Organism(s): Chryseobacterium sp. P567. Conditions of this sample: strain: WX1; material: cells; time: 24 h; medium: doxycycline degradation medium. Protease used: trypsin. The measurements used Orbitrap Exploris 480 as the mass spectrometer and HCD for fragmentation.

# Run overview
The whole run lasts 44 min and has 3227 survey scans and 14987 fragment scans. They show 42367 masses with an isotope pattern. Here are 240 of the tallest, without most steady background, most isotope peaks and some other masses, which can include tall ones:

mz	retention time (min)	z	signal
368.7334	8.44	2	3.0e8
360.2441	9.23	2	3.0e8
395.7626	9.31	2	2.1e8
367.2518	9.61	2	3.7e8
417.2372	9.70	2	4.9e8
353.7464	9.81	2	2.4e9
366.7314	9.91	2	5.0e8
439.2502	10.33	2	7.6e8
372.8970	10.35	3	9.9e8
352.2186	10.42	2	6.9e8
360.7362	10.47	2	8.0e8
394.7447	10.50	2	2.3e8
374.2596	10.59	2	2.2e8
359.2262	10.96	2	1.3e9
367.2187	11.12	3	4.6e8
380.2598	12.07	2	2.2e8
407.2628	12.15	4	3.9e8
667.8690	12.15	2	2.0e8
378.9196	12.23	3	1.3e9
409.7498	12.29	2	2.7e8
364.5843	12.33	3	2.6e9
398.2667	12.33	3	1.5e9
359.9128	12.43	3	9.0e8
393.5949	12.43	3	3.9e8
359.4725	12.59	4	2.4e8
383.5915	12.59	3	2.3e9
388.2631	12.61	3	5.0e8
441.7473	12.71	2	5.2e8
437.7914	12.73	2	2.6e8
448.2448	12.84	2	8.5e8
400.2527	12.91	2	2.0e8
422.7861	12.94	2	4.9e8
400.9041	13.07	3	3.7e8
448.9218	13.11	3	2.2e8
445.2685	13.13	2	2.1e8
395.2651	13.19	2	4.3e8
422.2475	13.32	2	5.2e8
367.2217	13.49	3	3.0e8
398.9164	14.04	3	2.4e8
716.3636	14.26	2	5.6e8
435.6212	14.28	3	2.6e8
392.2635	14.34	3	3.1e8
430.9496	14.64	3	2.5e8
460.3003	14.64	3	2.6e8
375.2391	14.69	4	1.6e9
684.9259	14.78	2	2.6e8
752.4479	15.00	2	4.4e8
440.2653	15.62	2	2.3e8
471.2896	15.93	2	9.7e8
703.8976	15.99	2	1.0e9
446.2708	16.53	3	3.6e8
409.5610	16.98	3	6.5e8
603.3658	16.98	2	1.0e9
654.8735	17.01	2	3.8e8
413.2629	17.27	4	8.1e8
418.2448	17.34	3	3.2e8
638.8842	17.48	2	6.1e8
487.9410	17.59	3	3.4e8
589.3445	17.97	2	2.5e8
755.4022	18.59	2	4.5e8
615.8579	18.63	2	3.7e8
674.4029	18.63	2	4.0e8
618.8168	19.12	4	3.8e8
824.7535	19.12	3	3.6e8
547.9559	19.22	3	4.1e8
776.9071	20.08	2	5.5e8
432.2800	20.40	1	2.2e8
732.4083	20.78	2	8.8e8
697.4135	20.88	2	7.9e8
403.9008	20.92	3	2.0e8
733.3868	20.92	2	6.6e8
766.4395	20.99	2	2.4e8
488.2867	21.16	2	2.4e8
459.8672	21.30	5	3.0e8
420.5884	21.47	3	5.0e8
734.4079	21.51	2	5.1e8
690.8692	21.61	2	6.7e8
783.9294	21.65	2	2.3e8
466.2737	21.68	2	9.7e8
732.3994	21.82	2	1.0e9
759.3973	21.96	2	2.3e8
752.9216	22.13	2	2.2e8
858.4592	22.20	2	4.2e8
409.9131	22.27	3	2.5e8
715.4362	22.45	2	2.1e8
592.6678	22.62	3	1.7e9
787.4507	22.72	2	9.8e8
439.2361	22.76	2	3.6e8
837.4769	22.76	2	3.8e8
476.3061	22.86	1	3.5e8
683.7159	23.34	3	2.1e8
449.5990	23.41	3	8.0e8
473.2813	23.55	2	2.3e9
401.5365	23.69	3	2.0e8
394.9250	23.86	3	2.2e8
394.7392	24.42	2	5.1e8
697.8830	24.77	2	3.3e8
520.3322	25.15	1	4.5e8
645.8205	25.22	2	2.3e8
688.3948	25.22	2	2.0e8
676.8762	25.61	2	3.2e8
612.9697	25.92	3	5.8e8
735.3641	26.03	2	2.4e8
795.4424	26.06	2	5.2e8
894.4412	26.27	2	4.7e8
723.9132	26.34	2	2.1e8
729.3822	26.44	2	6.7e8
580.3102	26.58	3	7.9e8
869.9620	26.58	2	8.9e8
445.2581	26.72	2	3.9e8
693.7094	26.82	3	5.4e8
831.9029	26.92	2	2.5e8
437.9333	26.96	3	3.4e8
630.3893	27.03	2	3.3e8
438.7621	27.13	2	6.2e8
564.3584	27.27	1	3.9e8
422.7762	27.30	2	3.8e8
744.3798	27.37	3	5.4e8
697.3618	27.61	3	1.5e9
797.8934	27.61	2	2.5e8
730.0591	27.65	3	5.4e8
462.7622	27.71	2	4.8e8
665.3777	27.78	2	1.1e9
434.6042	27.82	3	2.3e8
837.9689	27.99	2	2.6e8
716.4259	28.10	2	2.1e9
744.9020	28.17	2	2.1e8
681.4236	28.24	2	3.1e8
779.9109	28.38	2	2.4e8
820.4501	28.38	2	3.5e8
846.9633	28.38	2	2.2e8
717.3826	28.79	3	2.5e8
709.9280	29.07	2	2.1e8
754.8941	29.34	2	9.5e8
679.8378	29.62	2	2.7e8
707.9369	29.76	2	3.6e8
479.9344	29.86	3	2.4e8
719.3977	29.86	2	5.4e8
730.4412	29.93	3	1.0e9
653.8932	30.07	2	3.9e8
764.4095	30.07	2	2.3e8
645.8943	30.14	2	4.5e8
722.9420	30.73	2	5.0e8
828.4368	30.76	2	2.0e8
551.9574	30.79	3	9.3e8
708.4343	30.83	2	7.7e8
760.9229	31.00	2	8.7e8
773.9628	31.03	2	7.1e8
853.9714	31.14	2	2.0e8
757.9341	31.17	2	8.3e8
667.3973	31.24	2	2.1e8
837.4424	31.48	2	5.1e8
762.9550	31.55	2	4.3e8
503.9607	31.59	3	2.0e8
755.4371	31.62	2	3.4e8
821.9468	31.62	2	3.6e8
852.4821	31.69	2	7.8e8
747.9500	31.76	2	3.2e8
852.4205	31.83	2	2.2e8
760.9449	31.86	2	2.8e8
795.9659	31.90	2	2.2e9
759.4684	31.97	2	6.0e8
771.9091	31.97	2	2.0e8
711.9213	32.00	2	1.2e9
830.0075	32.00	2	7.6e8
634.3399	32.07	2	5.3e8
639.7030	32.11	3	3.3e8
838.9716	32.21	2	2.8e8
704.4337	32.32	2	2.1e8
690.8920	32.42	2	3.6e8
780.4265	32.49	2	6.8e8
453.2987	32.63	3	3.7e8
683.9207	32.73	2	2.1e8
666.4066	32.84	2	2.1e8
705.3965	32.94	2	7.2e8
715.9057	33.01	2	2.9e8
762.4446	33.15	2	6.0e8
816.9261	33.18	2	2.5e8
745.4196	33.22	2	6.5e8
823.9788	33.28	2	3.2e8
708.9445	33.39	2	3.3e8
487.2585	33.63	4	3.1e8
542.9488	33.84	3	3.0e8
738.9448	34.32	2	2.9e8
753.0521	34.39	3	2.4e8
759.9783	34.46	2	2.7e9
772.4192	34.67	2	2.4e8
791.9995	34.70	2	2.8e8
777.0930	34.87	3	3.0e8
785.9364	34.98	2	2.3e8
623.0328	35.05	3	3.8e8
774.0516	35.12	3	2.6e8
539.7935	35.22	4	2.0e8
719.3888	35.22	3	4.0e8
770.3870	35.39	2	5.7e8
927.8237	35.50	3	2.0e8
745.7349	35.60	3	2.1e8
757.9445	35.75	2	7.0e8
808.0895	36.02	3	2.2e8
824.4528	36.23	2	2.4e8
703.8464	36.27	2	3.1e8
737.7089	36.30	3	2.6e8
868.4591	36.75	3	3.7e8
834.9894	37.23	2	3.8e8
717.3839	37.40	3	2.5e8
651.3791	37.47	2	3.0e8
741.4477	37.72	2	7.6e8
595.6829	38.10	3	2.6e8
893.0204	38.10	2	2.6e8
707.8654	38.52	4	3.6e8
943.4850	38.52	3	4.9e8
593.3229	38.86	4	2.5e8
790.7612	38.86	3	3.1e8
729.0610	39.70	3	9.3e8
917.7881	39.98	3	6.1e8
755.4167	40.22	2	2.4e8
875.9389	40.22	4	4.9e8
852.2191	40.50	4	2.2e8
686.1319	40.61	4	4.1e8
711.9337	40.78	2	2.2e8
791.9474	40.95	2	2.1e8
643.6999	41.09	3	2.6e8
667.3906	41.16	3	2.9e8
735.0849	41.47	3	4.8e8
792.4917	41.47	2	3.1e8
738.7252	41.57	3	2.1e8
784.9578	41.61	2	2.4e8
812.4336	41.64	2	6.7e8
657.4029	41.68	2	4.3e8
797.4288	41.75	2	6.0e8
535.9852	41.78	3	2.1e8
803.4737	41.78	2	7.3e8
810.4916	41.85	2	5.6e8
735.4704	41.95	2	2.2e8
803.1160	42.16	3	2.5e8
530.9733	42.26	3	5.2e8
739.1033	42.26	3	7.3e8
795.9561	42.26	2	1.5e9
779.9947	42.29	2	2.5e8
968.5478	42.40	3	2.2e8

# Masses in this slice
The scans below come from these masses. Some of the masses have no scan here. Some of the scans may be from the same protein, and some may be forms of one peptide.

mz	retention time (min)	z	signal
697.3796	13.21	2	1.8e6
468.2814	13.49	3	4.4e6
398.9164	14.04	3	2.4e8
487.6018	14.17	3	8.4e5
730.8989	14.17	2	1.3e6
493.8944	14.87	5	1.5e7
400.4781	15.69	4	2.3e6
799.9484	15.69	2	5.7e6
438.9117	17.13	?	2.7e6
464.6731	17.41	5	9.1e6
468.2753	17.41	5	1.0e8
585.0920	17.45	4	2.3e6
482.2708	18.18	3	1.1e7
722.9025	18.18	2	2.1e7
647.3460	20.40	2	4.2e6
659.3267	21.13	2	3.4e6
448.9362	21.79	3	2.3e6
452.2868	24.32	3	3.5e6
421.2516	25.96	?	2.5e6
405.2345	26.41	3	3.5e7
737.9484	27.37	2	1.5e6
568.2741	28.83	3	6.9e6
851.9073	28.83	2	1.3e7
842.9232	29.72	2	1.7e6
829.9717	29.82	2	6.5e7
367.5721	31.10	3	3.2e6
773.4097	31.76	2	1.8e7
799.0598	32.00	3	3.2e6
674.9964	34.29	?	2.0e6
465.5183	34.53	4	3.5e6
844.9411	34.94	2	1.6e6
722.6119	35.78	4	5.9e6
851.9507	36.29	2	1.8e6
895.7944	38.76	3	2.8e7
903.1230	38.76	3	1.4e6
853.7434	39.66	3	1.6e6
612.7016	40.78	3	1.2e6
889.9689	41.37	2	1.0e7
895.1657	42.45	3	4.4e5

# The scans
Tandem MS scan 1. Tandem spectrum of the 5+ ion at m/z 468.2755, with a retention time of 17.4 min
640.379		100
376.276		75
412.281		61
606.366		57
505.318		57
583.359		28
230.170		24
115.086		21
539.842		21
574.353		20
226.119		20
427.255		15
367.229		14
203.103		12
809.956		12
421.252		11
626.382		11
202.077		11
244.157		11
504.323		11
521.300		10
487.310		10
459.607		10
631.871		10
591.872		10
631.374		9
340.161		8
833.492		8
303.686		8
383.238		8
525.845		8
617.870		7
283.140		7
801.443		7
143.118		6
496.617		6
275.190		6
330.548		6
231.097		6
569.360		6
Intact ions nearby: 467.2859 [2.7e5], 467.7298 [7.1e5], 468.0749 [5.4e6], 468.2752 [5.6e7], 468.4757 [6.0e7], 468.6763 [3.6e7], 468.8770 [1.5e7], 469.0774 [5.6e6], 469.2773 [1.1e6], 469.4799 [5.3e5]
Plausible peptides:
1) (+229.16)-HVK(+229.16)PSASNPQGGITEK(+229.16)	99%
Source protein: Large ribosomal subunit protein uL24 (rplX, A0A411DNG5, Chryseobacterium indologenes)
Ions assigned:
- internal-TE-CO, 203.103
- internal-PQ, 226.119
- tag ion, 230.170
- internal-TE, 231.097
- y2-H2O++, 244.157
- b3+++, 275.190
- internal-PQG, 283.140
- y3++, 303.686
- internal-NPQ, 340.161
- b1, 367.229
- y1, 376.276
- b3++, 412.281
- b8+++, 427.255
- b9+++, 459.607
- y2-H2O, 487.310
- b5++, 504.323
- y2, 505.318
- b11+++, 521.300
- b6++, 539.842
- b7-H2O++, 574.353
- b7++, 583.359
- y3, 606.366
- b8-H2O++, 631.374
- b8-NH3++, 631.871
- b8++, 640.379
- b12-NH3++, 801.443
- b12++, 809.956
- y6, 833.492

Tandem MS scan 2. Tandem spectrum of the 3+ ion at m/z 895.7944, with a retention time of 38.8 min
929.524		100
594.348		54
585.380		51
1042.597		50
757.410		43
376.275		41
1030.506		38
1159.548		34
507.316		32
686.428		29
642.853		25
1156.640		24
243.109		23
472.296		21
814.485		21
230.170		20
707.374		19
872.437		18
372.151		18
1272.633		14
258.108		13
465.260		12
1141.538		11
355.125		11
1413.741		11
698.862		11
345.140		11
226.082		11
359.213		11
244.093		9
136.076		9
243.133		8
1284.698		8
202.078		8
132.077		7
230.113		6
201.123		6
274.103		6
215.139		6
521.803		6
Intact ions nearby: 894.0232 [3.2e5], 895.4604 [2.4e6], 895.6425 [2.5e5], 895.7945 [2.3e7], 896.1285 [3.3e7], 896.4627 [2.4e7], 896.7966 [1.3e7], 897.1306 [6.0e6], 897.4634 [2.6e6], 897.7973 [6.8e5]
Plausible peptides:
1) (+229.16)-ELLTQDINQEIETGDYSMK(+229.16)	99%
Source protein: histidine kinase (EU348_17770, A0A411DRG4, Chryseobacterium indologenes)
Ions assigned:
- immonium Y, 136.076
- internal-LT, 215.139
- internal-TQ, 230.113
- tag ion, 230.170
- internal-NQ, 243.109
- internal-EI, 243.133
- internal-QD, 244.093
- internal-QE, 258.108
- internal-TGD, 274.103
- internal-TQD, 345.140
- b1, 359.213
- internal-NQE, 372.151
- y1, 376.275
- b2, 472.296
- y2, 507.316
- b3, 585.380
- y3, 594.348
- b4, 686.428
- y4, 757.410
- b5, 814.485
- y5, 872.437
- y7, 1030.506
- b7, 1042.597
- y8-H2O, 1141.538
- b8, 1156.640
- y8, 1159.548
- y9, 1272.633
- b9, 1284.698
- b10, 1413.741

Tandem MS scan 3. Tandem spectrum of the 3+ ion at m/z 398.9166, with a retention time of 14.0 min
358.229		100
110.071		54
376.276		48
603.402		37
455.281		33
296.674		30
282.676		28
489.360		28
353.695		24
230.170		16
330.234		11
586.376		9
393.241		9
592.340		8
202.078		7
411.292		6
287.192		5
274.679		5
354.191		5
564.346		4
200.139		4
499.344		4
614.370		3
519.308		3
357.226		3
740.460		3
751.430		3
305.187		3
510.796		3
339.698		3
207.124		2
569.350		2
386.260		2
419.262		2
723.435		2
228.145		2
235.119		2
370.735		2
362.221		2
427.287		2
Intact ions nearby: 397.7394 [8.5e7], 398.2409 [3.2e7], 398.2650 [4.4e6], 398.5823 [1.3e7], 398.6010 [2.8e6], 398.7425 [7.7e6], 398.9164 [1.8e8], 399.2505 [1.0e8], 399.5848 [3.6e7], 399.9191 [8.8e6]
Plausible peptides:
1) (+229.16)-GAPHNIK(+229.16)	99%
Source protein: Nucleotidyltransferase family protein (EG352_13875, A0AAD1DVU4, Chryseobacterium indologenes)
Ions assigned:
- immonium H, 110.071
- internal-PH-CO, 207.124
- tag ion, 230.170
- internal-PH, 235.119
- b1, 287.192
- b4++, 296.674
- a2, 330.234
- b5++, 353.695
- b2, 358.229
- y4-NH3++, 362.221
- y4++, 370.735
- y1, 376.276
- precursor-NH3+++, 393.241
- y5++, 419.262
- a3, 427.287
- b3, 455.281
- y2, 489.360
- a4, 564.346
- y3-NH3, 586.376
- b4, 592.340
- y3, 603.402
- y4-NH3, 723.435
- y4, 740.460

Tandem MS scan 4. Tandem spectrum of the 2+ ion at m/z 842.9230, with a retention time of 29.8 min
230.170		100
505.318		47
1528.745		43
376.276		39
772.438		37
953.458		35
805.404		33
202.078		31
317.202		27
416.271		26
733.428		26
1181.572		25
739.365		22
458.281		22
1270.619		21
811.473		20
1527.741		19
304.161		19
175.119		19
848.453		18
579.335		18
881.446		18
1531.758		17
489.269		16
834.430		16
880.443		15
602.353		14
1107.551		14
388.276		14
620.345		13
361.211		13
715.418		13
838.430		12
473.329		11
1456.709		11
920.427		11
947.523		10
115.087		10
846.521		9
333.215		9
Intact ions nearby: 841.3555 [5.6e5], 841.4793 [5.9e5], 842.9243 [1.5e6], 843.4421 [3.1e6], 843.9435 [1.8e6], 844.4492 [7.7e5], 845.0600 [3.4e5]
Plausible peptides:
1) (+229.16)-MQLYN(+0.98)TLSAEER	99%
Source protein: tRNA uridine(34) hydroxylase (trhO, A0A411DNT2, Chryseobacterium indologenes)
Ions assigned:
- y1, 175.119
- tag ion, 230.170
- y2, 304.161
- a1, 333.215
- b1, 361.211
- b2, 489.269
- b3, 602.353
- y7, 805.404
- b5, 880.443
- y8, 920.427

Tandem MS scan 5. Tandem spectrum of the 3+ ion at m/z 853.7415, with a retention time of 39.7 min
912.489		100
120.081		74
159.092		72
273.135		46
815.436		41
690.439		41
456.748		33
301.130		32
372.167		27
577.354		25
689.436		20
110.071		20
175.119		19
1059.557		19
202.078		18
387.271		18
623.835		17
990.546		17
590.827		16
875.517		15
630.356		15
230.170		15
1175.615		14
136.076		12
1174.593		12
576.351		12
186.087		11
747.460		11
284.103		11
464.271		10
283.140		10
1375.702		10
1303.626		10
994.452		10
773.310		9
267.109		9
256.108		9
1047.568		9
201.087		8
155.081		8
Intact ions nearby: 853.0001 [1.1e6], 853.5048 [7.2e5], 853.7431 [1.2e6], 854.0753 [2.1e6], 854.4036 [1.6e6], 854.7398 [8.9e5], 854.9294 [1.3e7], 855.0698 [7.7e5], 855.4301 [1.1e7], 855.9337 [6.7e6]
Plausible peptides:
1) NWAVWAHEYVEDFPGQQDVLR	99%
Source protein: Methionine--tRNA ligase (metG, A0A411DLZ0, Chryseobacterium indologenes)
Ions assigned:
- immonium H, 110.071
- immonium F, 120.081
- immonium Y, 136.076
- internal-PG, 155.081
- immonium W, 159.092
- y1, 175.119
- internal-GQ, 186.087
- internal-HE, 267.109
- a2, 273.135
- internal-PGQ, 283.140
- b2-NH3, 284.103
- b2, 301.130
- b3, 372.167
- y3, 387.271
- y8++, 456.748
- y5, 630.356
- y7, 815.436
- y8, 912.489
- b8, 994.452
- y9, 1059.557
- y10, 1174.593
- y11, 1303.626

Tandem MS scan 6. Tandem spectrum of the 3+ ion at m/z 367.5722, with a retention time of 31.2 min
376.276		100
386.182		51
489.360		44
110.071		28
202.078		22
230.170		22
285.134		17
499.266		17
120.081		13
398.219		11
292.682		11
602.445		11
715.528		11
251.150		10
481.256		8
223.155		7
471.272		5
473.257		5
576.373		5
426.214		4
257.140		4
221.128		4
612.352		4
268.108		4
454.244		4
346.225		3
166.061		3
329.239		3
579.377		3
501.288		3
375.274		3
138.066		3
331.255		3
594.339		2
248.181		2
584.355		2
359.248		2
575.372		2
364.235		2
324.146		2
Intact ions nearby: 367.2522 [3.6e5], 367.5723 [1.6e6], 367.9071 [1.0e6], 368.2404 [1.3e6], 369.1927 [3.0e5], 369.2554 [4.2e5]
Plausible peptides:
1) TFHLLLK(+229.16)	95%
Source protein: Nucleotidyltransferase domain-containing protein (EU348_16265, A0A411DQI8, Chryseobacterium indologenes)
Ions assigned:
- immonium H, 110.071
- immonium F, 120.081
- a2, 221.128
- internal-HL-CO, 223.155
- tag ion, 230.170
- internal-HL, 251.150
- internal-FH-CO, 257.140
- internal-FH, 285.134
- y1-NH3, 359.248
- internal-HLL, 364.235
- y1, 376.276
- b3, 386.182
- internal-FHL, 398.219
- a4, 471.272
- b4-H2O, 481.256
- y2, 489.360
- b4, 499.266
- a5, 584.355
- b5-H2O, 594.339
- y3, 602.445
- b5, 612.352
- y4, 715.528

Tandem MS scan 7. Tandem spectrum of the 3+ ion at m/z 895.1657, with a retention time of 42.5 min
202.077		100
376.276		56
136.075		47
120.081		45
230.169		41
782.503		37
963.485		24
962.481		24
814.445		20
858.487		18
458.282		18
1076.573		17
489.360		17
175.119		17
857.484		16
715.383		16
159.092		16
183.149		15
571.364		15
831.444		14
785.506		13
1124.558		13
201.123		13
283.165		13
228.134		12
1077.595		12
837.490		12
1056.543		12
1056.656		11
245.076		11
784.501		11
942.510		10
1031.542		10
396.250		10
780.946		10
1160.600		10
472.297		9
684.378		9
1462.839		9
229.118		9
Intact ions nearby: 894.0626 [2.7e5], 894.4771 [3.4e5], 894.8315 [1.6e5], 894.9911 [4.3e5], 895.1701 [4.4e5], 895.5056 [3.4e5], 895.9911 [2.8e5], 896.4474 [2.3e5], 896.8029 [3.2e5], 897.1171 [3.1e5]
Plausible peptides:
1) (+229.16)-EENIVQNIIDETPIEDIIK(+229.16)	45%
2) (+229.16)-EENIVQNIIDETPLEDIIK(+229.16)	45%
The sequence fits with Ile and with Leu.
Source protein: Lysophospholipid acyltransferase family protein (EG352_09360, A0A1Z3W3I6, Chryseobacterium indologenes)
Ions assigned for the first candidate:
- tag ion, 230.169
- y1, 376.276
- y2, 489.360
- b4, 715.383
- b5, 814.445
- b6, 942.510
- y7, 1056.656

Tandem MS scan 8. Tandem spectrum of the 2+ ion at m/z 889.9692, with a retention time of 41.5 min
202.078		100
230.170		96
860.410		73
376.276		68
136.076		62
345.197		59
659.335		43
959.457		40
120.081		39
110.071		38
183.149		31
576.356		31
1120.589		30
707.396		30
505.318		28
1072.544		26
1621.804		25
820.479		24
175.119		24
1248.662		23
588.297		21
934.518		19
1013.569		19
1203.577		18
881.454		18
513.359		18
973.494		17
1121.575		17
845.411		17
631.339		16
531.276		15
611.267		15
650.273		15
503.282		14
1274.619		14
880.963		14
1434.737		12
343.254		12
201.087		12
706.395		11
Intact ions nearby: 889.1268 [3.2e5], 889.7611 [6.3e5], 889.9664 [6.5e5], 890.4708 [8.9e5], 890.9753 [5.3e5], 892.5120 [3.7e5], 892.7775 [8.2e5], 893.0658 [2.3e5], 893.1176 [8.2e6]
Plausible peptides:
1) (+229.16)-DWGAWNLMAEK(+229.16)	99%
Source protein: Alpha/beta fold hydrolase (EU348_15485, A0A411DQ61, Chryseobacterium indologenes)
Ions assigned:
- internal-AE, 201.087
- tag ion, 230.170
- b1, 345.197
- y1, 376.276
- a2, 503.282
- y2, 505.318
- b2, 531.276
- y3, 576.356
- b3, 588.297
- a4, 631.339
- b4, 659.335
- y4, 707.396
- y5, 820.479
- b5, 845.411
- precursor-H2O++, 880.963
- precursor-NH3++, 881.454
- y6, 934.518
- b6, 959.457
- b7, 1072.544
- b8, 1203.577
- y9, 1248.662
- b9, 1274.619
- y10, 1434.737

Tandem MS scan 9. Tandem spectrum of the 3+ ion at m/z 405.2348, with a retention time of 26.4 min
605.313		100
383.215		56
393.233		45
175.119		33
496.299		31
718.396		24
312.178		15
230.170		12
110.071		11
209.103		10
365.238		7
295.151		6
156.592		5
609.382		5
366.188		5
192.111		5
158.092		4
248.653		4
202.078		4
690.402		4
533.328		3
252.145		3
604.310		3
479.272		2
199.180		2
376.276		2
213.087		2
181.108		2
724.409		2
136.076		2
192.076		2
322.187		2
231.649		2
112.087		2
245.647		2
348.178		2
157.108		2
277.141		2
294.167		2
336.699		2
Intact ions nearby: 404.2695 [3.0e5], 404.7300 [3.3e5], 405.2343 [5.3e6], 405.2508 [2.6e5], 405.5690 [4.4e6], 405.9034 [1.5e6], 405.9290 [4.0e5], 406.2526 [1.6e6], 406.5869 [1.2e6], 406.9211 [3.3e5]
Plausible peptides:
1) (+229.16)-YPDLIAHR	60%
2) (+229.16)-YPDLLAHR	40%
The sequence fits with Ile and with Leu.
Source protein: Ribonuclease R (rnr, A0AAD0YXZ3, Chryseobacterium indologenes)
Ions assigned for the first candidate:
- immonium H, 110.071
- immonium R-NH3, 112.087
- immonium Y, 136.076
- y2++, 156.592
- y1-H2O, 157.108
- y1-NH3, 158.092
- y1, 175.119
- internal-AH-CO, 181.108
- y3++, 192.111
- internal-AH, 209.103
- internal-PD, 213.087
- tag ion, 230.170
- y4++, 248.653
- y2-H2O, 294.167
- y2-NH3, 295.151
- y2, 312.178
- internal-IAH, 322.187
- a1, 365.238
- y3-NH3, 366.188
- y3, 383.215
- b1, 393.233
- y4-NH3, 479.272
- y4, 496.299
- b3, 605.313
- y5, 609.382
- a4, 690.402
- b4, 718.396
- y6, 724.409

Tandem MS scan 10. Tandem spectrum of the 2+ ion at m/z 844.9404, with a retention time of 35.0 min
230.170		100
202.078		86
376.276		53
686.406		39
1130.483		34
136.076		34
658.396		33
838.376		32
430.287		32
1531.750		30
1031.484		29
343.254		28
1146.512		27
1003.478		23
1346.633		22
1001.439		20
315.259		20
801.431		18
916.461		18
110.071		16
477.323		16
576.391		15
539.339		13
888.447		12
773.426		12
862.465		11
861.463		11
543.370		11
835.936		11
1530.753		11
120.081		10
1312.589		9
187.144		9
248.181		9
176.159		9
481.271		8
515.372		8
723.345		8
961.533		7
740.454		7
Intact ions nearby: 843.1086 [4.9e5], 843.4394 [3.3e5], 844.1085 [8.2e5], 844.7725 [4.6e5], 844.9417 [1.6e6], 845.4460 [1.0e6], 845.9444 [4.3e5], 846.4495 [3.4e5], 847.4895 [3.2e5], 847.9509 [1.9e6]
Plausible peptides:
1) (+229.16)-ISIN(+0.98)DDDFYK(+229.16)	99%
Source protein: Class I SAM-dependent RNA methyltransferase (EG352_21880, A0AAD0YZI5, Chryseobacterium indologenes)
Ions assigned:
- immonium F, 120.081
- immonium Y, 136.076
- tag ion, 230.170
- a1, 315.259
- b1, 343.254
- y1, 376.276
- b2, 430.287
- a3, 515.372
- y2, 539.339
- b3, 543.370
- b4, 658.396
- y3, 686.406
- b5, 773.426
- y4, 801.431
- precursor-H2O++, 835.936
- b6, 888.447
- y5, 916.461
- b7, 1003.478
- y6, 1031.484
- y7, 1146.512
- y9, 1346.633

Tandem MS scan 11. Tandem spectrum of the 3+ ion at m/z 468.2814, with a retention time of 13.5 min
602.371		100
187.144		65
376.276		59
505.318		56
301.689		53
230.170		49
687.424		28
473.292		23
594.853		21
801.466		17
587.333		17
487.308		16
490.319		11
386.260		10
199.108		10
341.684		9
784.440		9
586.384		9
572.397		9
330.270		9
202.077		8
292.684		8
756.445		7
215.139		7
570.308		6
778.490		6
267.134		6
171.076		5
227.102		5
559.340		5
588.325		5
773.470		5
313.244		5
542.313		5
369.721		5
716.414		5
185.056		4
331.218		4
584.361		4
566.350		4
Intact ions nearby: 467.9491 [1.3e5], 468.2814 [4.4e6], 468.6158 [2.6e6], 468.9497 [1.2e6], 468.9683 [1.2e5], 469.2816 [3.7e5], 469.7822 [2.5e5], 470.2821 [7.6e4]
Plausible peptides:
1) TIK(+229.16)DNPEK(+229.16)	99%
Source protein: Methionine--tRNA ligase (metG, A0A411DLZ0, Chryseobacterium indologenes)
Ions assigned:
- a2, 187.144
- internal-PE-CO, 199.108
- b2, 215.139
- internal-PE, 227.102
- tag ion, 230.170
- y3-H2O++, 292.684
- y3++, 301.689
- y1, 376.276
- internal-K(+229.16)D, 473.292
- y2-H2O, 487.308
- y2, 505.318
- b3, 572.397
- y3-H2O, 584.361
- internal-K(+229.16)DN, 587.333
- y6++, 594.853
- y3, 602.371
- b4, 687.424
- y4, 716.414
- a5, 773.470
- b5-NH3, 784.440
- b5, 801.466

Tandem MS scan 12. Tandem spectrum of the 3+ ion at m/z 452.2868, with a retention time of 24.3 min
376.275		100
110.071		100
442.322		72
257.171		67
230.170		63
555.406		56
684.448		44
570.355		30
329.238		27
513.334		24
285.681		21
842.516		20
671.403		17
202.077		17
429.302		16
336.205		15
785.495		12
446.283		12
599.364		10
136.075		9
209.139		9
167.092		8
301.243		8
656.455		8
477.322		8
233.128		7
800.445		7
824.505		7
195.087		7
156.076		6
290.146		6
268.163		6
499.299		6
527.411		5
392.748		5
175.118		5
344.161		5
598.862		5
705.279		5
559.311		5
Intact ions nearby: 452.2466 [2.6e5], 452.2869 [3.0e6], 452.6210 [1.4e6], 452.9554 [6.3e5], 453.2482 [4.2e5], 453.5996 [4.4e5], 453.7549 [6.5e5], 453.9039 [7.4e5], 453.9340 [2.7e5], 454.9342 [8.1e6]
Plausible peptides:
1) (+229.16)-VLIETGHK(+229.16)	99%
Source protein: Methionine--tRNA ligase (metG, A0A411DLZ0, Chryseobacterium indologenes)
Ions assigned:
- immonium H, 110.071
- internal-GH-CO, 167.092
- internal-GH, 195.087
- tag ion, 230.170
- y2++, 257.171
- y3++, 285.681
- a1, 301.243
- b1, 329.238
- y4++, 336.205
- y1, 376.275
- b2, 442.322
- precursor-H2O+++, 446.283
- y2, 513.334
- a3, 527.411
- b3, 555.406
- y3, 570.355
- a4, 656.455
- y4, 671.403
- b4, 684.448
- b5, 785.495
- y5, 800.445
- b6-H2O, 824.505
- b6, 842.516

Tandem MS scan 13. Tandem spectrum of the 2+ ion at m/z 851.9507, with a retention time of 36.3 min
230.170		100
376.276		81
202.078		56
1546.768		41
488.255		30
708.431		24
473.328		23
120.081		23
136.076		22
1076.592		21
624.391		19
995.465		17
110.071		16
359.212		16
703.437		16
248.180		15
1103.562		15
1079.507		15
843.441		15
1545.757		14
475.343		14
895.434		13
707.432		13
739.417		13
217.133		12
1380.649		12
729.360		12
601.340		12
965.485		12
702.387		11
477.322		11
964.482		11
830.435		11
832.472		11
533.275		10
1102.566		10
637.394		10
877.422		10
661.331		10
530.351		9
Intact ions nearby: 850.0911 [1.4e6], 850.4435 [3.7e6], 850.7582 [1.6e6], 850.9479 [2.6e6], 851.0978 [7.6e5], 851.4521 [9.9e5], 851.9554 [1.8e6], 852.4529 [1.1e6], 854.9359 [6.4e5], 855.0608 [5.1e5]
Plausible peptides:
1) (+229.16)-EEITFDDFTK(+229.16)	99%
Source protein: Methionine--tRNA ligase (metG, A0A411DLZ0, Chryseobacterium indologenes)
Ions assigned:
- immonium F, 120.081
- tag ion, 230.170
- b1, 359.212
- y1, 376.276
- y2, 477.322
- b2, 488.255
- b3, 601.340
- y3, 624.391
- b4, 702.387
- y4, 739.417
- precursor-NH3++, 843.441
- b6, 964.482
- b6 isotope, 965.485
- b7, 1079.507
- y7, 1102.566

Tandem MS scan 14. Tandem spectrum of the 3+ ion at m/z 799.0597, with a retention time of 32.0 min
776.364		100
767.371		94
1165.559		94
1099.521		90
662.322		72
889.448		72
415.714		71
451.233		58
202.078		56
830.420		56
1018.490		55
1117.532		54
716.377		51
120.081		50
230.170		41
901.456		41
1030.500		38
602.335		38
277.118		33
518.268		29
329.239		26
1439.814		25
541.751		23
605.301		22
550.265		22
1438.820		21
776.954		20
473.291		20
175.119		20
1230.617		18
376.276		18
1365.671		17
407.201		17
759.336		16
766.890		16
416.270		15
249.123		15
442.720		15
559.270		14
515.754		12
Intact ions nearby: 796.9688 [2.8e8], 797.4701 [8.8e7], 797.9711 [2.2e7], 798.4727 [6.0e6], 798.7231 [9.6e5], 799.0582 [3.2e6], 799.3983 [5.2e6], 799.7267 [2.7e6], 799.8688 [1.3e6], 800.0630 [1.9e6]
Plausible peptides:
1) (+229.16)-VSGENNAESIFEINGSGGTAGR	99%
Source protein: RagB/SusD family nutrient uptake outer membrane protein (EU348_03055, A0A411DIM2, Chryseobacterium indologenes)
Ions assigned:
- immonium F, 120.081
- y1, 175.119
- tag ion, 230.170
- internal-FE-CO, 249.123
- internal-FE, 277.118
- b1, 329.239
- b2, 416.270
- b3, 473.291
- y6, 518.268
- b4, 602.335
- y7, 605.301
- y8, 662.322
- b5, 716.377
- y9-NH3, 759.336
- y9, 776.364
- b6, 830.420
- y10, 889.448
- b7, 901.456
- y11, 1018.490
- b8, 1030.500
- b9-H2O, 1099.521
- b9, 1117.532
- y12, 1165.559
- b10, 1230.617
- y14, 1365.671

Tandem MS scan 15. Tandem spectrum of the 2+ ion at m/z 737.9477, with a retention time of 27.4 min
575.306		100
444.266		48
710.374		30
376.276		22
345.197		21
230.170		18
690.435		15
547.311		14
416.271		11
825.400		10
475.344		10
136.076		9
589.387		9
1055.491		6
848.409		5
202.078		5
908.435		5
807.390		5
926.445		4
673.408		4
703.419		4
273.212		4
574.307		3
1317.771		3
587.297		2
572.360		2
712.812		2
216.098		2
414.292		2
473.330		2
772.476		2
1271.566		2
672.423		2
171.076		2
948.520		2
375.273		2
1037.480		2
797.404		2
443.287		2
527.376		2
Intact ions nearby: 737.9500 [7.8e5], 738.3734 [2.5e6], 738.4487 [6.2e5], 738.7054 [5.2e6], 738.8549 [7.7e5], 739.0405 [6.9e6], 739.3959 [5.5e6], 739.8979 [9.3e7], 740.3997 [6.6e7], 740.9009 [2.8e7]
Plausible peptides:
1) (+229.16)-ALLSSAPETK(+229.16)	55%
2) none of these	45%
Source protein: Methionine--tRNA ligase (metG, A0A411DLZ0, Chryseobacterium indologenes), if the peptide is right
Ions assigned:
- tag ion, 230.170
- a1, 273.212
- y1, 376.276
- b2, 414.292
- b3, 527.376
- y4, 703.419
- b6, 772.476
- y7, 948.520

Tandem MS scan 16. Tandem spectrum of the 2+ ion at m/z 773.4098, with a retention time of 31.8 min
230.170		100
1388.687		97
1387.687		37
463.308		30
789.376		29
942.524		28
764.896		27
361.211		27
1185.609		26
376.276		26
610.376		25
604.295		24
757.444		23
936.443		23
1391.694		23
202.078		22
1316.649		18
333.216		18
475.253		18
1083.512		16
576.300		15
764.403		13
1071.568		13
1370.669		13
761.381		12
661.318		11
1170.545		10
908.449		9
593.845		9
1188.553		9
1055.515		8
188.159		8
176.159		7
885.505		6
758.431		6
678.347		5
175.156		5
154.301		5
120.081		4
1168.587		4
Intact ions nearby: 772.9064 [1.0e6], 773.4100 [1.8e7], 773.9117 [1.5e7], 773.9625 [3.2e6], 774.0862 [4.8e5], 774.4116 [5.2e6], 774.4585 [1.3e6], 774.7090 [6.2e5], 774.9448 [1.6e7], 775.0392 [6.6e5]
Plausible peptides:
1) (+229.16)-MNEGQFFSK(+229.16)	99%
Source protein: TetR/AcrR family transcriptional regulator (EU348_03485, A0A411DIR8, Chryseobacterium indologenes)
Ions assigned:
- immonium F, 120.081
- tag ion, 230.170
- a1, 333.216
- b1, 361.211
- y1, 376.276
- y2, 463.308
- b2, 475.253
- a3, 576.300
- b3, 604.295
- y3, 610.376
- b4, 661.318
- y4, 757.444
- a5, 761.381
- precursor-H2O++, 764.403
- precursor-NH3++, 764.896
- b5, 789.376
- y5, 885.505
- a6, 908.449
- b6, 936.443
- y6, 942.524
- a7, 1055.515
- y7, 1071.568
- b7, 1083.512
- y8-NH3, 1168.587
- b8, 1170.545
- y8, 1185.609

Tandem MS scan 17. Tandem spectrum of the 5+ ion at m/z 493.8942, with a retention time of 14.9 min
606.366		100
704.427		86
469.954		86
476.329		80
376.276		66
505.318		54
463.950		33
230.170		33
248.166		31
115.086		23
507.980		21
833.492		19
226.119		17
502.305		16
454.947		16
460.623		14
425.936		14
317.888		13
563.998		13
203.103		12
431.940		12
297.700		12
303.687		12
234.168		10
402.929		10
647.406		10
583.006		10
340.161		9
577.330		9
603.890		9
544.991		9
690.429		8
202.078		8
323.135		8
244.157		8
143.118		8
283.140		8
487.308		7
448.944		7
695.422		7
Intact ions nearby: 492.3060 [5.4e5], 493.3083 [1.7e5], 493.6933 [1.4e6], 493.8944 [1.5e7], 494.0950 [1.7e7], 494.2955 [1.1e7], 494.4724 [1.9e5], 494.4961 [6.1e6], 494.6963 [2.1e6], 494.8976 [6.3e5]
Relative to scan 1, the neutral mass is about 128.09 Da heavier. The peaks in common include that scan's y1, y2, y3, y3++ and y6. Moved by the same mass, divided by the ion's charge: scan 1's b3++ to 476.329 (b4++ here), b3+++ to 317.888 (b4+++ here), b6++ to 603.890 (b7++ here), b7++ to 647.406 (b8++ here), b8++ to 704.427 (b9++ here).
Plausible peptides:
1) (+229.16)-KHVK(+229.16)PSASNPQGGITEK(+229.16)	85%
2) K(+229.16)HVK(+229.16)PSASNPQGGITEK(+229.16)	15%
The peaks do not settle the modification site.
Source protein: Large ribosomal subunit protein uL24 (rplX, A0A411DNG5, Chryseobacterium indologenes)
Ions assigned for the first candidate:
- internal-PQ, 226.119
- tag ion, 230.170
- y2-H2O++, 244.157
- b2++, 248.166
- internal-PQG, 283.140
- b3++, 297.700
- y3++, 303.687
- b4+++, 317.888
- internal-NPQ, 340.161
- y1, 376.276
- b7+++, 402.929
- b8+++, 431.940
- b9+++, 469.954
- b4++, 476.329
- y2-H2O, 487.308
- b10+++, 502.305
- y2, 505.318
- b11+++, 544.991
- b12+++, 563.998
- b13+++, 583.006
- b7++, 603.890
- y3, 606.366
- b8++, 647.406
- b9-H2O++, 695.422
- b9++, 704.427
- y6, 833.492

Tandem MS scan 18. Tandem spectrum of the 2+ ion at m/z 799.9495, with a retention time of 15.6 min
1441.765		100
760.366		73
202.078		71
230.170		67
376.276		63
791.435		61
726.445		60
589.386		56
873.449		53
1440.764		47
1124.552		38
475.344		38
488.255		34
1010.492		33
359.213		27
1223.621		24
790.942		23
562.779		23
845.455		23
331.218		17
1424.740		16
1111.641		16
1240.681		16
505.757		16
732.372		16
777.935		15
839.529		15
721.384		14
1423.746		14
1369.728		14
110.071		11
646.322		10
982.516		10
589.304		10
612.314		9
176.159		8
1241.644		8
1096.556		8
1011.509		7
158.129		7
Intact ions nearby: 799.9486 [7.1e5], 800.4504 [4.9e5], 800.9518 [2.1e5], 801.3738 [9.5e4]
Plausible peptides:
1) (+229.16)-EETGNIHNVK(+229.16)	99%
Source protein: histidine kinase (EU348_17770, A0A411DRG4, Chryseobacterium indologenes)
Ions assigned:
- immonium H, 110.071
- tag ion, 230.170
- a1, 331.218
- b1, 359.213
- y1, 376.276
- y2, 475.344
- b2, 488.255
- b7++, 505.757
- b8++, 562.779
- b3, 589.304
- y3, 589.386
- b9++, 612.314
- b4, 646.322
- y4, 726.445
- a5, 732.372
- b5, 760.366
- precursor-H2O++, 790.942
- precursor-NH3++, 791.435
- y5, 839.529
- a6, 845.455
- b6, 873.449
- a8, 1096.556
- y8, 1111.641
- b8, 1124.552
- b9, 1223.621
- y9, 1240.681

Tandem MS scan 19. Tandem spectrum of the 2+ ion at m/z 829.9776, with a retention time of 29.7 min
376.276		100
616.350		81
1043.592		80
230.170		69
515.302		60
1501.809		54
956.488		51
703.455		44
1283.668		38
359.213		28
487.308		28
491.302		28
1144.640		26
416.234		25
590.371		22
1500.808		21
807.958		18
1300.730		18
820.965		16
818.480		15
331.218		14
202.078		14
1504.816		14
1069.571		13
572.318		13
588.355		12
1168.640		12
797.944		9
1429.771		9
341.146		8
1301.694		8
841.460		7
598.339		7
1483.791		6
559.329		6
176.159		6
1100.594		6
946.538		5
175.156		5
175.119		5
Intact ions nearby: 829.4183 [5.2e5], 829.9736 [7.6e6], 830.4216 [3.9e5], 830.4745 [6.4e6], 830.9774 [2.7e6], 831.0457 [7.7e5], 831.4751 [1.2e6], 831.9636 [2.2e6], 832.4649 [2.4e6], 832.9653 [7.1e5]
Plausible peptides:
1) (+229.16)-EGVTPQDIVDK(+229.16)	90%
Source protein: Methionine--tRNA ligase (metG, A0A411DLZ0, Chryseobacterium indologenes)
Ions assigned:
- tag ion, 230.170
- a1, 331.218
- internal-PQD, 341.146
- b1, 359.213
- y1, 376.276
- b2, 416.234
- a3, 487.308
- y2, 491.302
- b3, 515.302
- a4, 588.355
- y3, 590.371
- b4-H2O, 598.339
- b4, 616.350
- y4, 703.455
- y5, 818.480
- precursor-H2O++, 820.965
- b6, 841.460
- y6, 946.538
- b7, 956.488
- y7, 1043.592
- b8, 1069.571
- y8, 1144.640
- b9, 1168.640
- b10, 1283.668
- y10, 1300.730

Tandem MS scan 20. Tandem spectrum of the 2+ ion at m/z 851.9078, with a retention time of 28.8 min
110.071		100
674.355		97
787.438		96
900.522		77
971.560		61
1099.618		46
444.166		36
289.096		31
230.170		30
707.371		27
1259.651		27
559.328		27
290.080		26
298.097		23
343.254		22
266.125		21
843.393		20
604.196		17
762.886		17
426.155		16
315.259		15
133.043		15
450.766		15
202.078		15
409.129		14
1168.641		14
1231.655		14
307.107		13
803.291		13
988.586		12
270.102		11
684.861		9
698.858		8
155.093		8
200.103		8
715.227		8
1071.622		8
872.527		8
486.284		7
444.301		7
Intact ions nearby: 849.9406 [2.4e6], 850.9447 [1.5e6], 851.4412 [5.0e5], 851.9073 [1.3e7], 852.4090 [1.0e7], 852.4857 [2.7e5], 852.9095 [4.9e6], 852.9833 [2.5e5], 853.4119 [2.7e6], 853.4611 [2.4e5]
Plausible peptides:
1) (+229.16)-ITDDIIAQC(+57.02)HQC(+57.02)	99%
Source protein: tRNA uridine(34) hydroxylase (trhO, A0A411DNT2, Chryseobacterium indologenes)
Ions assigned:
- immonium H, 110.071
- immonium C(cam), 133.043
- internal-AQ, 200.103
- tag ion, 230.170
- internal-HQ, 266.125
- internal-C(+57.02)H-CO, 270.102
- y2-H2O, 289.096
- y2-NH3, 290.080
- internal-C(+57.02)H, 298.097
- y2, 307.107
- a1, 315.259
- b1, 343.254
- y3-H2O, 426.155
- y3, 444.166
- b2, 444.301
- b3, 559.328
- y4, 604.196
- b4, 674.355
- b10++, 698.858
- y5-NH3, 715.227
- b11++, 762.886
- b5, 787.438
- y6, 803.291
- precursor-NH3++, 843.393
- a6, 872.527
- b6, 900.522
- b7, 971.560
- a8, 1071.622
- b8, 1099.618
- a9, 1231.655
- b9, 1259.651

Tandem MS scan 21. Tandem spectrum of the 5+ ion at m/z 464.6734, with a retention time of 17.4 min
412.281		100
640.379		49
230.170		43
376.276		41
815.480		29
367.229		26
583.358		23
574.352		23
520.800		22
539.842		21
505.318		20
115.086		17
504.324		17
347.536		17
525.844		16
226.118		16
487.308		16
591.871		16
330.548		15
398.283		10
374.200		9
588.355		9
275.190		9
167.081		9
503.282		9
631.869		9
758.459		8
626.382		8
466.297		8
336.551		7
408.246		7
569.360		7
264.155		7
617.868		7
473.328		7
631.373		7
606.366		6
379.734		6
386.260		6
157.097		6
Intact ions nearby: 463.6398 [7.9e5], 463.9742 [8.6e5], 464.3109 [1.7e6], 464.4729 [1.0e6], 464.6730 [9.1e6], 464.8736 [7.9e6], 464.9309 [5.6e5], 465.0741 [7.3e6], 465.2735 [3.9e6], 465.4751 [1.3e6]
Plausible peptides: unknown

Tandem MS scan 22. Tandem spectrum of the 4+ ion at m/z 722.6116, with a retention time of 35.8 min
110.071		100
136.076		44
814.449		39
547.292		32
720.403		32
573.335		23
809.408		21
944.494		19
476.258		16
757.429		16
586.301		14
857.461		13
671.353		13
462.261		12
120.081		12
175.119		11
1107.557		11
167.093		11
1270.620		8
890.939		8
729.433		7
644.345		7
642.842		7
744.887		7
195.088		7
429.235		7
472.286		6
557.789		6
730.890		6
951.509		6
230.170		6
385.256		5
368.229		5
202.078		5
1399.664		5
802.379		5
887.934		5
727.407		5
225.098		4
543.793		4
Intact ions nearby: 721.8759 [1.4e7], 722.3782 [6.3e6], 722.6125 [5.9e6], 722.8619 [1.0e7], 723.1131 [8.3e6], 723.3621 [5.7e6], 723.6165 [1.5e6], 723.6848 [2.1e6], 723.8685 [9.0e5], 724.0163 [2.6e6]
Plausible peptides:
1) (+229.16)-STEPIGHYGLGFEYYSHFTSPIR	99%
Source protein: Ribonuclease R (rnr, A0AAD0YXZ3, Chryseobacterium indologenes)
Ions assigned:
- immonium H, 110.071
- immonium F, 120.081
- immonium Y, 136.076
- internal-GH-CO, 167.093
- y1, 175.119
- internal-GH, 195.088
- internal-SH, 225.098
- tag ion, 230.170
- y3-NH3, 368.229
- y3, 385.256
- y7++, 429.235
- y4, 472.286
- b7++, 476.258
- b3, 547.292
- b8++, 557.789
- y5, 573.335
- b9++, 586.301
- b10++, 642.842
- b4, 644.345
- b11++, 671.353
- y6, 720.403
- a5, 729.433
- b12++, 744.887
- b5, 757.429
- y13++, 802.379
- b13++, 809.408
- b6, 814.449
- y7, 857.461
- b14++, 890.939
- y8, 944.494
- b7, 951.509
- y9, 1107.557
- y10, 1270.620
- y11, 1399.664

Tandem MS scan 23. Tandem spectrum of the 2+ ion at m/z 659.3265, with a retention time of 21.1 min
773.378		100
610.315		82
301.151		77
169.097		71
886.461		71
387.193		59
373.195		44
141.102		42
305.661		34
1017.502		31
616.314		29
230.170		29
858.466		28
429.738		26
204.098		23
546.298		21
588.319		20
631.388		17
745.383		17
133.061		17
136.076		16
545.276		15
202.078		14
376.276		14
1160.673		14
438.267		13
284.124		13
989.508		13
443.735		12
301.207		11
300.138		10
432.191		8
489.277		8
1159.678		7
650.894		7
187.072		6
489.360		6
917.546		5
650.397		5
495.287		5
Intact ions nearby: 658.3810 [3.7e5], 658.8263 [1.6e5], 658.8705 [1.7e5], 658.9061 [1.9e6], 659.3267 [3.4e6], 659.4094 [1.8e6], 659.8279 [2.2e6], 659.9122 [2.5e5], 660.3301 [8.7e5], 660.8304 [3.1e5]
Plausible peptides:
1) (+229.16)-AHGDYIMPAN	99%
Source protein: Methionine--tRNA ligase (metG, A0A411DLZ0, Chryseobacterium indologenes)
Ions assigned:
- y1, 133.061
- immonium Y, 136.076
- internal-PA-CO, 141.102
- internal-PA, 169.097
- y2-NH3, 187.072
- y2, 204.098
- tag ion, 230.170
- y3-NH3, 284.124
- internal-MPA, 300.138
- y3, 301.151
- b1, 301.207
- b5++, 387.193
- y4, 432.191
- b2, 438.267
- b6++, 443.735
- b3, 495.287
- y5, 545.276
- b4, 610.315
- a5, 745.383
- b5, 773.378
- a6, 858.466
- b6, 886.461
- a7, 989.508
- b7, 1017.502

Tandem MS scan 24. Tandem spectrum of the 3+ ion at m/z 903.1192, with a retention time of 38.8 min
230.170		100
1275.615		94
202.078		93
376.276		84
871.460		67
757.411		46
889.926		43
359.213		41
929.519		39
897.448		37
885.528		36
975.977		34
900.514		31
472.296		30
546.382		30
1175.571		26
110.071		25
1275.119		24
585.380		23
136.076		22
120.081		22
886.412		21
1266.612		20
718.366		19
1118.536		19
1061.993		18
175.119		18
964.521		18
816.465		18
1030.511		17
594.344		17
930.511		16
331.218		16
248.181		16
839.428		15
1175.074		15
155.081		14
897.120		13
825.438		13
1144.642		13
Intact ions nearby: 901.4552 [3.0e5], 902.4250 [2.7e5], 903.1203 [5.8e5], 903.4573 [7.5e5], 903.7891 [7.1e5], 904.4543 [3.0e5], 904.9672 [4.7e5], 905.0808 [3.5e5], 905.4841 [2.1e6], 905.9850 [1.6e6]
Plausible peptides:
1) (+229.16)-ELLTQDINQEIETGDYSMK(+229.16) plus a sodium ion in place of a proton (+21.982 Da), site not determined	40%
2) none of these	60%
Source protein: histidine kinase (EU348_17770, A0A411DRG4, Chryseobacterium indologenes), if the peptide is right
Ions assigned:
- immonium Y, 136.076
- tag ion, 230.170
- a1, 331.218
- b1, 359.213
- y1, 376.276
- b2, 472.296
- b3, 585.380
- y3, 594.344
- y4, 757.411
- y13++, 889.926
- precursor-H2O+++, 897.120
- precursor-NH3+++, 897.448
- b6, 929.519
- y7, 1030.511
- y16++, 1061.993
- y17++, 1118.536
- y18++, 1175.074
- y18++ isotope, 1175.571

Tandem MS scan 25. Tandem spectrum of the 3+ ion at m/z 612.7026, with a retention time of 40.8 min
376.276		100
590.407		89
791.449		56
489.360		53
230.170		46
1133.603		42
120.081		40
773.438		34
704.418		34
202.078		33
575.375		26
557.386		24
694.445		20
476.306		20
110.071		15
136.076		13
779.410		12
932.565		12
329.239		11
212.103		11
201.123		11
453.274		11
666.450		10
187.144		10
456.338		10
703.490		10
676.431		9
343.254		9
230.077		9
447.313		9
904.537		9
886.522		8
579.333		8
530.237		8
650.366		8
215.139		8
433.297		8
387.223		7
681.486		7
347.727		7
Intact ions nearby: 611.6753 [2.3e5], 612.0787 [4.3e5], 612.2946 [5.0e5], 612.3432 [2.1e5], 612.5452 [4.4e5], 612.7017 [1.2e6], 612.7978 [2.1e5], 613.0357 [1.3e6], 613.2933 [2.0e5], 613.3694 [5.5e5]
Plausible peptides:
1) (+229.16)-VFVESIGGDITIK(+229.16)	99%
Source protein: AAA family ATPase (AOB46_13940, A0A0N0ZUK8, Chryseobacterium indologenes)
Ions assigned:
- immonium F, 120.081
- internal-IT-CO, 187.144
- internal-SI, 201.123
- internal-IT, 215.139
- internal-GGD, 230.077
- tag ion, 230.170
- b1, 329.239
- y1, 376.276
- b2, 476.306
- y2, 489.360
- b3, 575.375
- y3, 590.407
- y4, 703.490
- b4, 704.418
- b5-H2O, 773.438
- b5, 791.449
- b6-H2O, 886.522
- b6, 904.537
- y7, 932.565
- b9, 1133.603

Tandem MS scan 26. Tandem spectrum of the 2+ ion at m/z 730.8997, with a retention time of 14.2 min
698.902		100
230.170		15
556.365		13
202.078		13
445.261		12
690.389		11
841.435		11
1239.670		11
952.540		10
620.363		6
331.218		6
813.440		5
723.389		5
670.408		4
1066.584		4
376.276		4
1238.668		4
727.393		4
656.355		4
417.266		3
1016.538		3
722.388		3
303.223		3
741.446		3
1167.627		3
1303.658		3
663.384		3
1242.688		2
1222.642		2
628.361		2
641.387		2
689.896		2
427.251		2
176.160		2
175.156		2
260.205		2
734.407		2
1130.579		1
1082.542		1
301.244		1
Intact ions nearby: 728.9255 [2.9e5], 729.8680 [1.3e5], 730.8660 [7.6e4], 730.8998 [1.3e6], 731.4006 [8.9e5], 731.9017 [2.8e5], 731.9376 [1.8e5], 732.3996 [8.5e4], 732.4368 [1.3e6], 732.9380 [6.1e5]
Plausible peptides:
1) (+229.16)-TNPNANPM(+15.99)K(+229.16)	99%
Source protein: Methionine--tRNA ligase (metG, A0A411DLZ0, Chryseobacterium indologenes)
Ions assigned:
- tag ion, 230.170
- a1, 303.223
- b1, 331.218
- y1, 376.276
- a2, 417.266
- b2-H2O, 427.251
- b2, 445.261
- y3-CH4SO, 556.365
- y3, 620.363
- a4, 628.361
- b4, 656.355
- y4-CH4SO, 670.408
- precursor-CH4SO++, 698.902
- precursor-NH3++, 722.388
- b5, 727.393
- y4, 734.407
- y5-CH4SO, 741.446
- a6, 813.440
- b6, 841.435
- y7-CH4SO, 952.540
- y7, 1016.538
- y8-CH4SO, 1066.584
- y8, 1130.579

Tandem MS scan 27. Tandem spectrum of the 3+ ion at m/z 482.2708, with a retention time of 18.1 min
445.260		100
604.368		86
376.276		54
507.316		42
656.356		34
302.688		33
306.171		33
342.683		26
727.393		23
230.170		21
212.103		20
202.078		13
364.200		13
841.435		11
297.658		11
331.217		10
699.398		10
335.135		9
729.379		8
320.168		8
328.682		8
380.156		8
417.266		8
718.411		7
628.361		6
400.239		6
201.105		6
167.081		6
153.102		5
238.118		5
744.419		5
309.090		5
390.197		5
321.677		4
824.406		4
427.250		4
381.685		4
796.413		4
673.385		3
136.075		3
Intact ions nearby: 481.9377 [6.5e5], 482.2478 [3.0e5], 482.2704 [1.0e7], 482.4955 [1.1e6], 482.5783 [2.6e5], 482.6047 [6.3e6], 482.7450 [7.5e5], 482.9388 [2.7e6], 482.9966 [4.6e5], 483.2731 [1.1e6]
Compared with scan 26, this peptide measures about 15.99 Da lighter. The peaks in common include scan 26's b1, b2, b4, b5, b6 and y1. Shifted by that mass: that scan's y3 to 604.368, y4 to 718.411.
Plausible peptides:
1) (+229.16)-TNPNANPMK(+229.16)	99%
Source protein: Methionine--tRNA ligase (metG, A0A411DLZ0, Chryseobacterium indologenes)
Ions assigned:
- internal-NP, 212.103
- tag ion, 230.170
- y3++, 302.688
- b1, 331.217
- y1, 376.276
- a2, 417.266
- b2-H2O, 427.250
- b2, 445.260
- y2, 507.316
- y3, 604.368
- a4, 628.361
- b4, 656.356
- a5, 699.398
- y4, 718.411
- b5, 727.393
- b6-NH3, 824.406
- b6, 841.435

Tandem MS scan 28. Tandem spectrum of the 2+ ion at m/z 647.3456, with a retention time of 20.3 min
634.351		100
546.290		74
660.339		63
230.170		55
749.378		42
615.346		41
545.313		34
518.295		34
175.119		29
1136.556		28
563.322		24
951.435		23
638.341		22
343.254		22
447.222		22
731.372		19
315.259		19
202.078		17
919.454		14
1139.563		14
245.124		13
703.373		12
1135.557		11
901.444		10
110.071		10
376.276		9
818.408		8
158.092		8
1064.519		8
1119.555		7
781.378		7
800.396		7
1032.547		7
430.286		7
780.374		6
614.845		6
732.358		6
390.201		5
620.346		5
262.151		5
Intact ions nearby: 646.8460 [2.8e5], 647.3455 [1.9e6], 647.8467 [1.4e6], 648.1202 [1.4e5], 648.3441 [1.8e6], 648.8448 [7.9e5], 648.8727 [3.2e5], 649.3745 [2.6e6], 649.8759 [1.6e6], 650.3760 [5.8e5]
Plausible peptides:
1) (+229.16)-ISDN(+0.98)ASTLSR	99%
Source protein: Endoribonuclease YbeY (ybeY, A0A411DS27, Chryseobacterium indologenes)
Ions assigned:
- y1-NH3, 158.092
- y1, 175.119
- tag ion, 230.170
- y2-NH3, 245.124
- y2, 262.151
- a1, 315.259
- b1, 343.254
- b2, 430.286
- b3, 545.313
- y5-NH3, 546.290
- y6, 634.351
- precursor-H2O++, 638.341
- b4, 660.339
- b5, 731.372
- y7-NH3, 732.358
- y7, 749.378
- b6-H2O, 800.396
- b6, 818.408
- b7-H2O, 901.444
- b7, 919.454
- y9, 951.435
- b8, 1032.547

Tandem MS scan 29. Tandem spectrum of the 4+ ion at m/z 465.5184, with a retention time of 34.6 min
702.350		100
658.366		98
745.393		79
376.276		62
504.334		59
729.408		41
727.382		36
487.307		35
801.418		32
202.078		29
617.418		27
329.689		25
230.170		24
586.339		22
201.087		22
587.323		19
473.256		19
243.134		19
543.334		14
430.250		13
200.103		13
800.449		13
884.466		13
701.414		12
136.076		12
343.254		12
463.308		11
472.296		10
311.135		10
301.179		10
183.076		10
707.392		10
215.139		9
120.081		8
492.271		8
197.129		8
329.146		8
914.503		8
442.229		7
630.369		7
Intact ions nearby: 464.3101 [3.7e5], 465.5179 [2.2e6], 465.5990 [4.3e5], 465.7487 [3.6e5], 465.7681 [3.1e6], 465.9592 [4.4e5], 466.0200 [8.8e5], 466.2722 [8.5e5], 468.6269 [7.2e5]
Plausible peptides:
1) (+229.16)-IEDDVIEAQIQK(+229.16)	99%
Source protein: Methionine--tRNA ligase (metG, A0A411DLZ0, Chryseobacterium indologenes)
Ions assigned:
- tag ion, 230.170
- internal-EAQ-H2O, 311.135
- internal-EAQ, 329.146
- b1, 343.254
- y1, 376.276
- internal-IEAQ, 442.229
- b2, 472.296
- y2-NH3, 487.307
- y2, 504.334
- b3, 587.323
- y3, 617.418
- b4, 702.350
- b5, 801.418
- b6, 914.503

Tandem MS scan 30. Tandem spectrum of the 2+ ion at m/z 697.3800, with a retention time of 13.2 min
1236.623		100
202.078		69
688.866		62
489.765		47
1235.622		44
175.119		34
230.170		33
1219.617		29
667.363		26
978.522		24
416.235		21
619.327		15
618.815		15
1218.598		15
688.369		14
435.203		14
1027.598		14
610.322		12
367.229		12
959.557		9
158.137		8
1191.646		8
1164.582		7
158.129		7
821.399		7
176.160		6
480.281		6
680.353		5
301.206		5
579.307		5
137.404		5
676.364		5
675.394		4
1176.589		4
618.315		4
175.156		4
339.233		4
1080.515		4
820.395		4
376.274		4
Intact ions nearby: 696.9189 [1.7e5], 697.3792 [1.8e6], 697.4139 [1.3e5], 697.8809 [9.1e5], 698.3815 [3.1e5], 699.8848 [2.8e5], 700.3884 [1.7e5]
Plausible peptides:
1) (+229.16)-ADK(+229.16)GEMER	90%
Source protein: Nucleotidyltransferase domain-containing protein (EU348_16265, A0A411DQI8, Chryseobacterium indologenes)
Ions assigned:
- y1, 175.119
- tag ion, 230.170
- b1, 301.206
- b2, 416.235
- y3, 435.203
- b5++, 480.281
- y6++, 489.765
- b7++, 610.322
- precursor-H2O++, 688.369
- precursor-NH3++, 688.866
- b5, 959.557
- y6, 978.522

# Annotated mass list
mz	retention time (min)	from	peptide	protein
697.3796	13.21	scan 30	(+229.16)-ADK(+229.16)GEMER	Nucleotidyltransferase domain-containing protein (A0A411DQI8)
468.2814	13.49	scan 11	TIK(+229.16)DNPEK(+229.16)	metG
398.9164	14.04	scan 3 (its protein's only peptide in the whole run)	(+229.16)-GAPHNIK(+229.16)	Nucleotidyltransferase family protein (A0AAD1DVU4) (rests on one peptide)
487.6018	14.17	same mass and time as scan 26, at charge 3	(+229.16)-TNPNANPM(+15.99)K(+229.16)	metG
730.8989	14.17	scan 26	(+229.16)-TNPNANPM(+15.99)K(+229.16)	metG
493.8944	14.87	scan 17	(+229.16)-KHVK(+229.16)PSASNPQGGITEK(+229.16) (site uncertain)	rplX
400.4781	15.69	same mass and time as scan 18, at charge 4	(+229.16)-EETGNIHNVK(+229.16)	histidine kinase (A0A411DRG4)
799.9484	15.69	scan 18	(+229.16)-EETGNIHNVK(+229.16)	histidine kinase (A0A411DRG4)
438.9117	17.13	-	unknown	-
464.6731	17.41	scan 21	unknown	-
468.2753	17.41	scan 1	(+229.16)-HVK(+229.16)PSASNPQGGITEK(+229.16)	rplX
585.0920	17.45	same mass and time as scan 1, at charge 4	(+229.16)-HVK(+229.16)PSASNPQGGITEK(+229.16)	rplX
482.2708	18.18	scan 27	(+229.16)-TNPNANPMK(+229.16)	metG
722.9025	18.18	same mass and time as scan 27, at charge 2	(+229.16)-TNPNANPMK(+229.16)	metG
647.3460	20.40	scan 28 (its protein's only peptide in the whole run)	(+229.16)-ISDN(+0.98)ASTLSR	ybeY (rests on one peptide)
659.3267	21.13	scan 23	(+229.16)-AHGDYIMPAN	metG
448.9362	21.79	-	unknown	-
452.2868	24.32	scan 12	(+229.16)-VLIETGHK(+229.16)	metG
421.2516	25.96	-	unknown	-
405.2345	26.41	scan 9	(+229.16)-YPDLIAHR (I or L uncertain)	rnr
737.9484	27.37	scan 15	(+229.16)-ALLSSAPETK(+229.16) (uncertain)	metG, if the peptide is right
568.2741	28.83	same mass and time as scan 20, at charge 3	(+229.16)-ITDDIIAQC(+57.02)HQC(+57.02)	trhO
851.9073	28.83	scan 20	(+229.16)-ITDDIIAQC(+57.02)HQC(+57.02)	trhO
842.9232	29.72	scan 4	(+229.16)-MQLYN(+0.98)TLSAEER	trhO
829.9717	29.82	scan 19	(+229.16)-EGVTPQDIVDK(+229.16)	metG
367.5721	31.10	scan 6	TFHLLLK(+229.16)	Nucleotidyltransferase domain-containing protein (A0A411DQI8)
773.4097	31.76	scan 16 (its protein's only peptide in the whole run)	(+229.16)-MNEGQFFSK(+229.16)	TetR/AcrR family transcriptional regulator (A0A411DIR8) (rests on one peptide)
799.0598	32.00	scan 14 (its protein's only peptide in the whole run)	(+229.16)-VSGENNAESIFEINGSGGTAGR	RagB/SusD family nutrient uptake outer membrane protein (A0A411DIM2) (rests on one peptide)
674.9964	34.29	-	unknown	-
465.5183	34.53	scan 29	(+229.16)-IEDDVIEAQIQK(+229.16)	metG
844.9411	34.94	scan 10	(+229.16)-ISIN(+0.98)DDDFYK(+229.16)	Class I SAM-dependent RNA methyltransferase (A0AAD0YZI5)
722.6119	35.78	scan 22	(+229.16)-STEPIGHYGLGFEYYSHFTSPIR	rnr
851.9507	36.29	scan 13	(+229.16)-EEITFDDFTK(+229.16)	metG
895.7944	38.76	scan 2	(+229.16)-ELLTQDINQEIETGDYSMK(+229.16)	histidine kinase (A0A411DRG4)
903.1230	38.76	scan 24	(+229.16)-ELLTQDINQEIETGDYSMK(+229.16) + a sodium ion in place of a proton (+21.982 Da) (site open) (only a guess)	histidine kinase (A0A411DRG4), if the peptide is right
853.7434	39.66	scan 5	NWAVWAHEYVEDFPGQQDVLR	metG
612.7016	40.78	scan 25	(+229.16)-VFVESIGGDITIK(+229.16)	AAA family ATPase (A0A0N0ZUK8)
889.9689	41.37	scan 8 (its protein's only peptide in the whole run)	(+229.16)-DWGAWNLMAEK(+229.16)	Alpha/beta fold hydrolase (A0A411DQ61) (rests on one peptide)
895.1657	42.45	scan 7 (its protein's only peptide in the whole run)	(+229.16)-EENIVQNIIDETPIEDIIK(+229.16) (I or L uncertain)	Lysophospholipid acyltransferase family protein (A0A1Z3W3I6) (rests on one peptide)

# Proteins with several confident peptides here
- Scans 1 and 17: 2 peptides of Large ribosomal subunit protein uL24 (rplX, A0A411DNG5, Chryseobacterium indologenes). These scans cover residues 51-67 of its 108 residues.
- Scans 2 and 18: 2 peptides of histidine kinase (EU348_17770, A0A411DRG4, Chryseobacterium indologenes). These scans cover residues 141-159 and 466-475 of its 514 residues. Scan 24 may belong here too.
- Scans 4 and 20: 2 peptides of tRNA uridine(34) hydroxylase (trhO, A0A411DNT2, Chryseobacterium indologenes). These scans cover residues 1-12 and 258-269 of its 453 residues.
- Scans 5, 11, 12, 13, 19, 23, 26, 27 and 29: 8 peptides of Methionine--tRNA ligase (metG, A0A411DLZ0, Chryseobacterium indologenes). These scans cover residues 64-74, 311-320, 339-359, 465-472, 521-528, 539-550 and 561-579 of its 678 residues. Scan 15 may belong here too.
- Scans 6 and 30: 2 peptides of Nucleotidyltransferase domain-containing protein (EU348_16265, A0A411DQI8, Chryseobacterium indologenes). These scans cover residues 81-87 and 234-241 of its 250 residues.
- Scans 9 and 22: 2 peptides of Ribonuclease R (rnr, A0AAD0YXZ3, Chryseobacterium indologenes). These scans cover residues 552-574 and 576-583 of its 716 residues.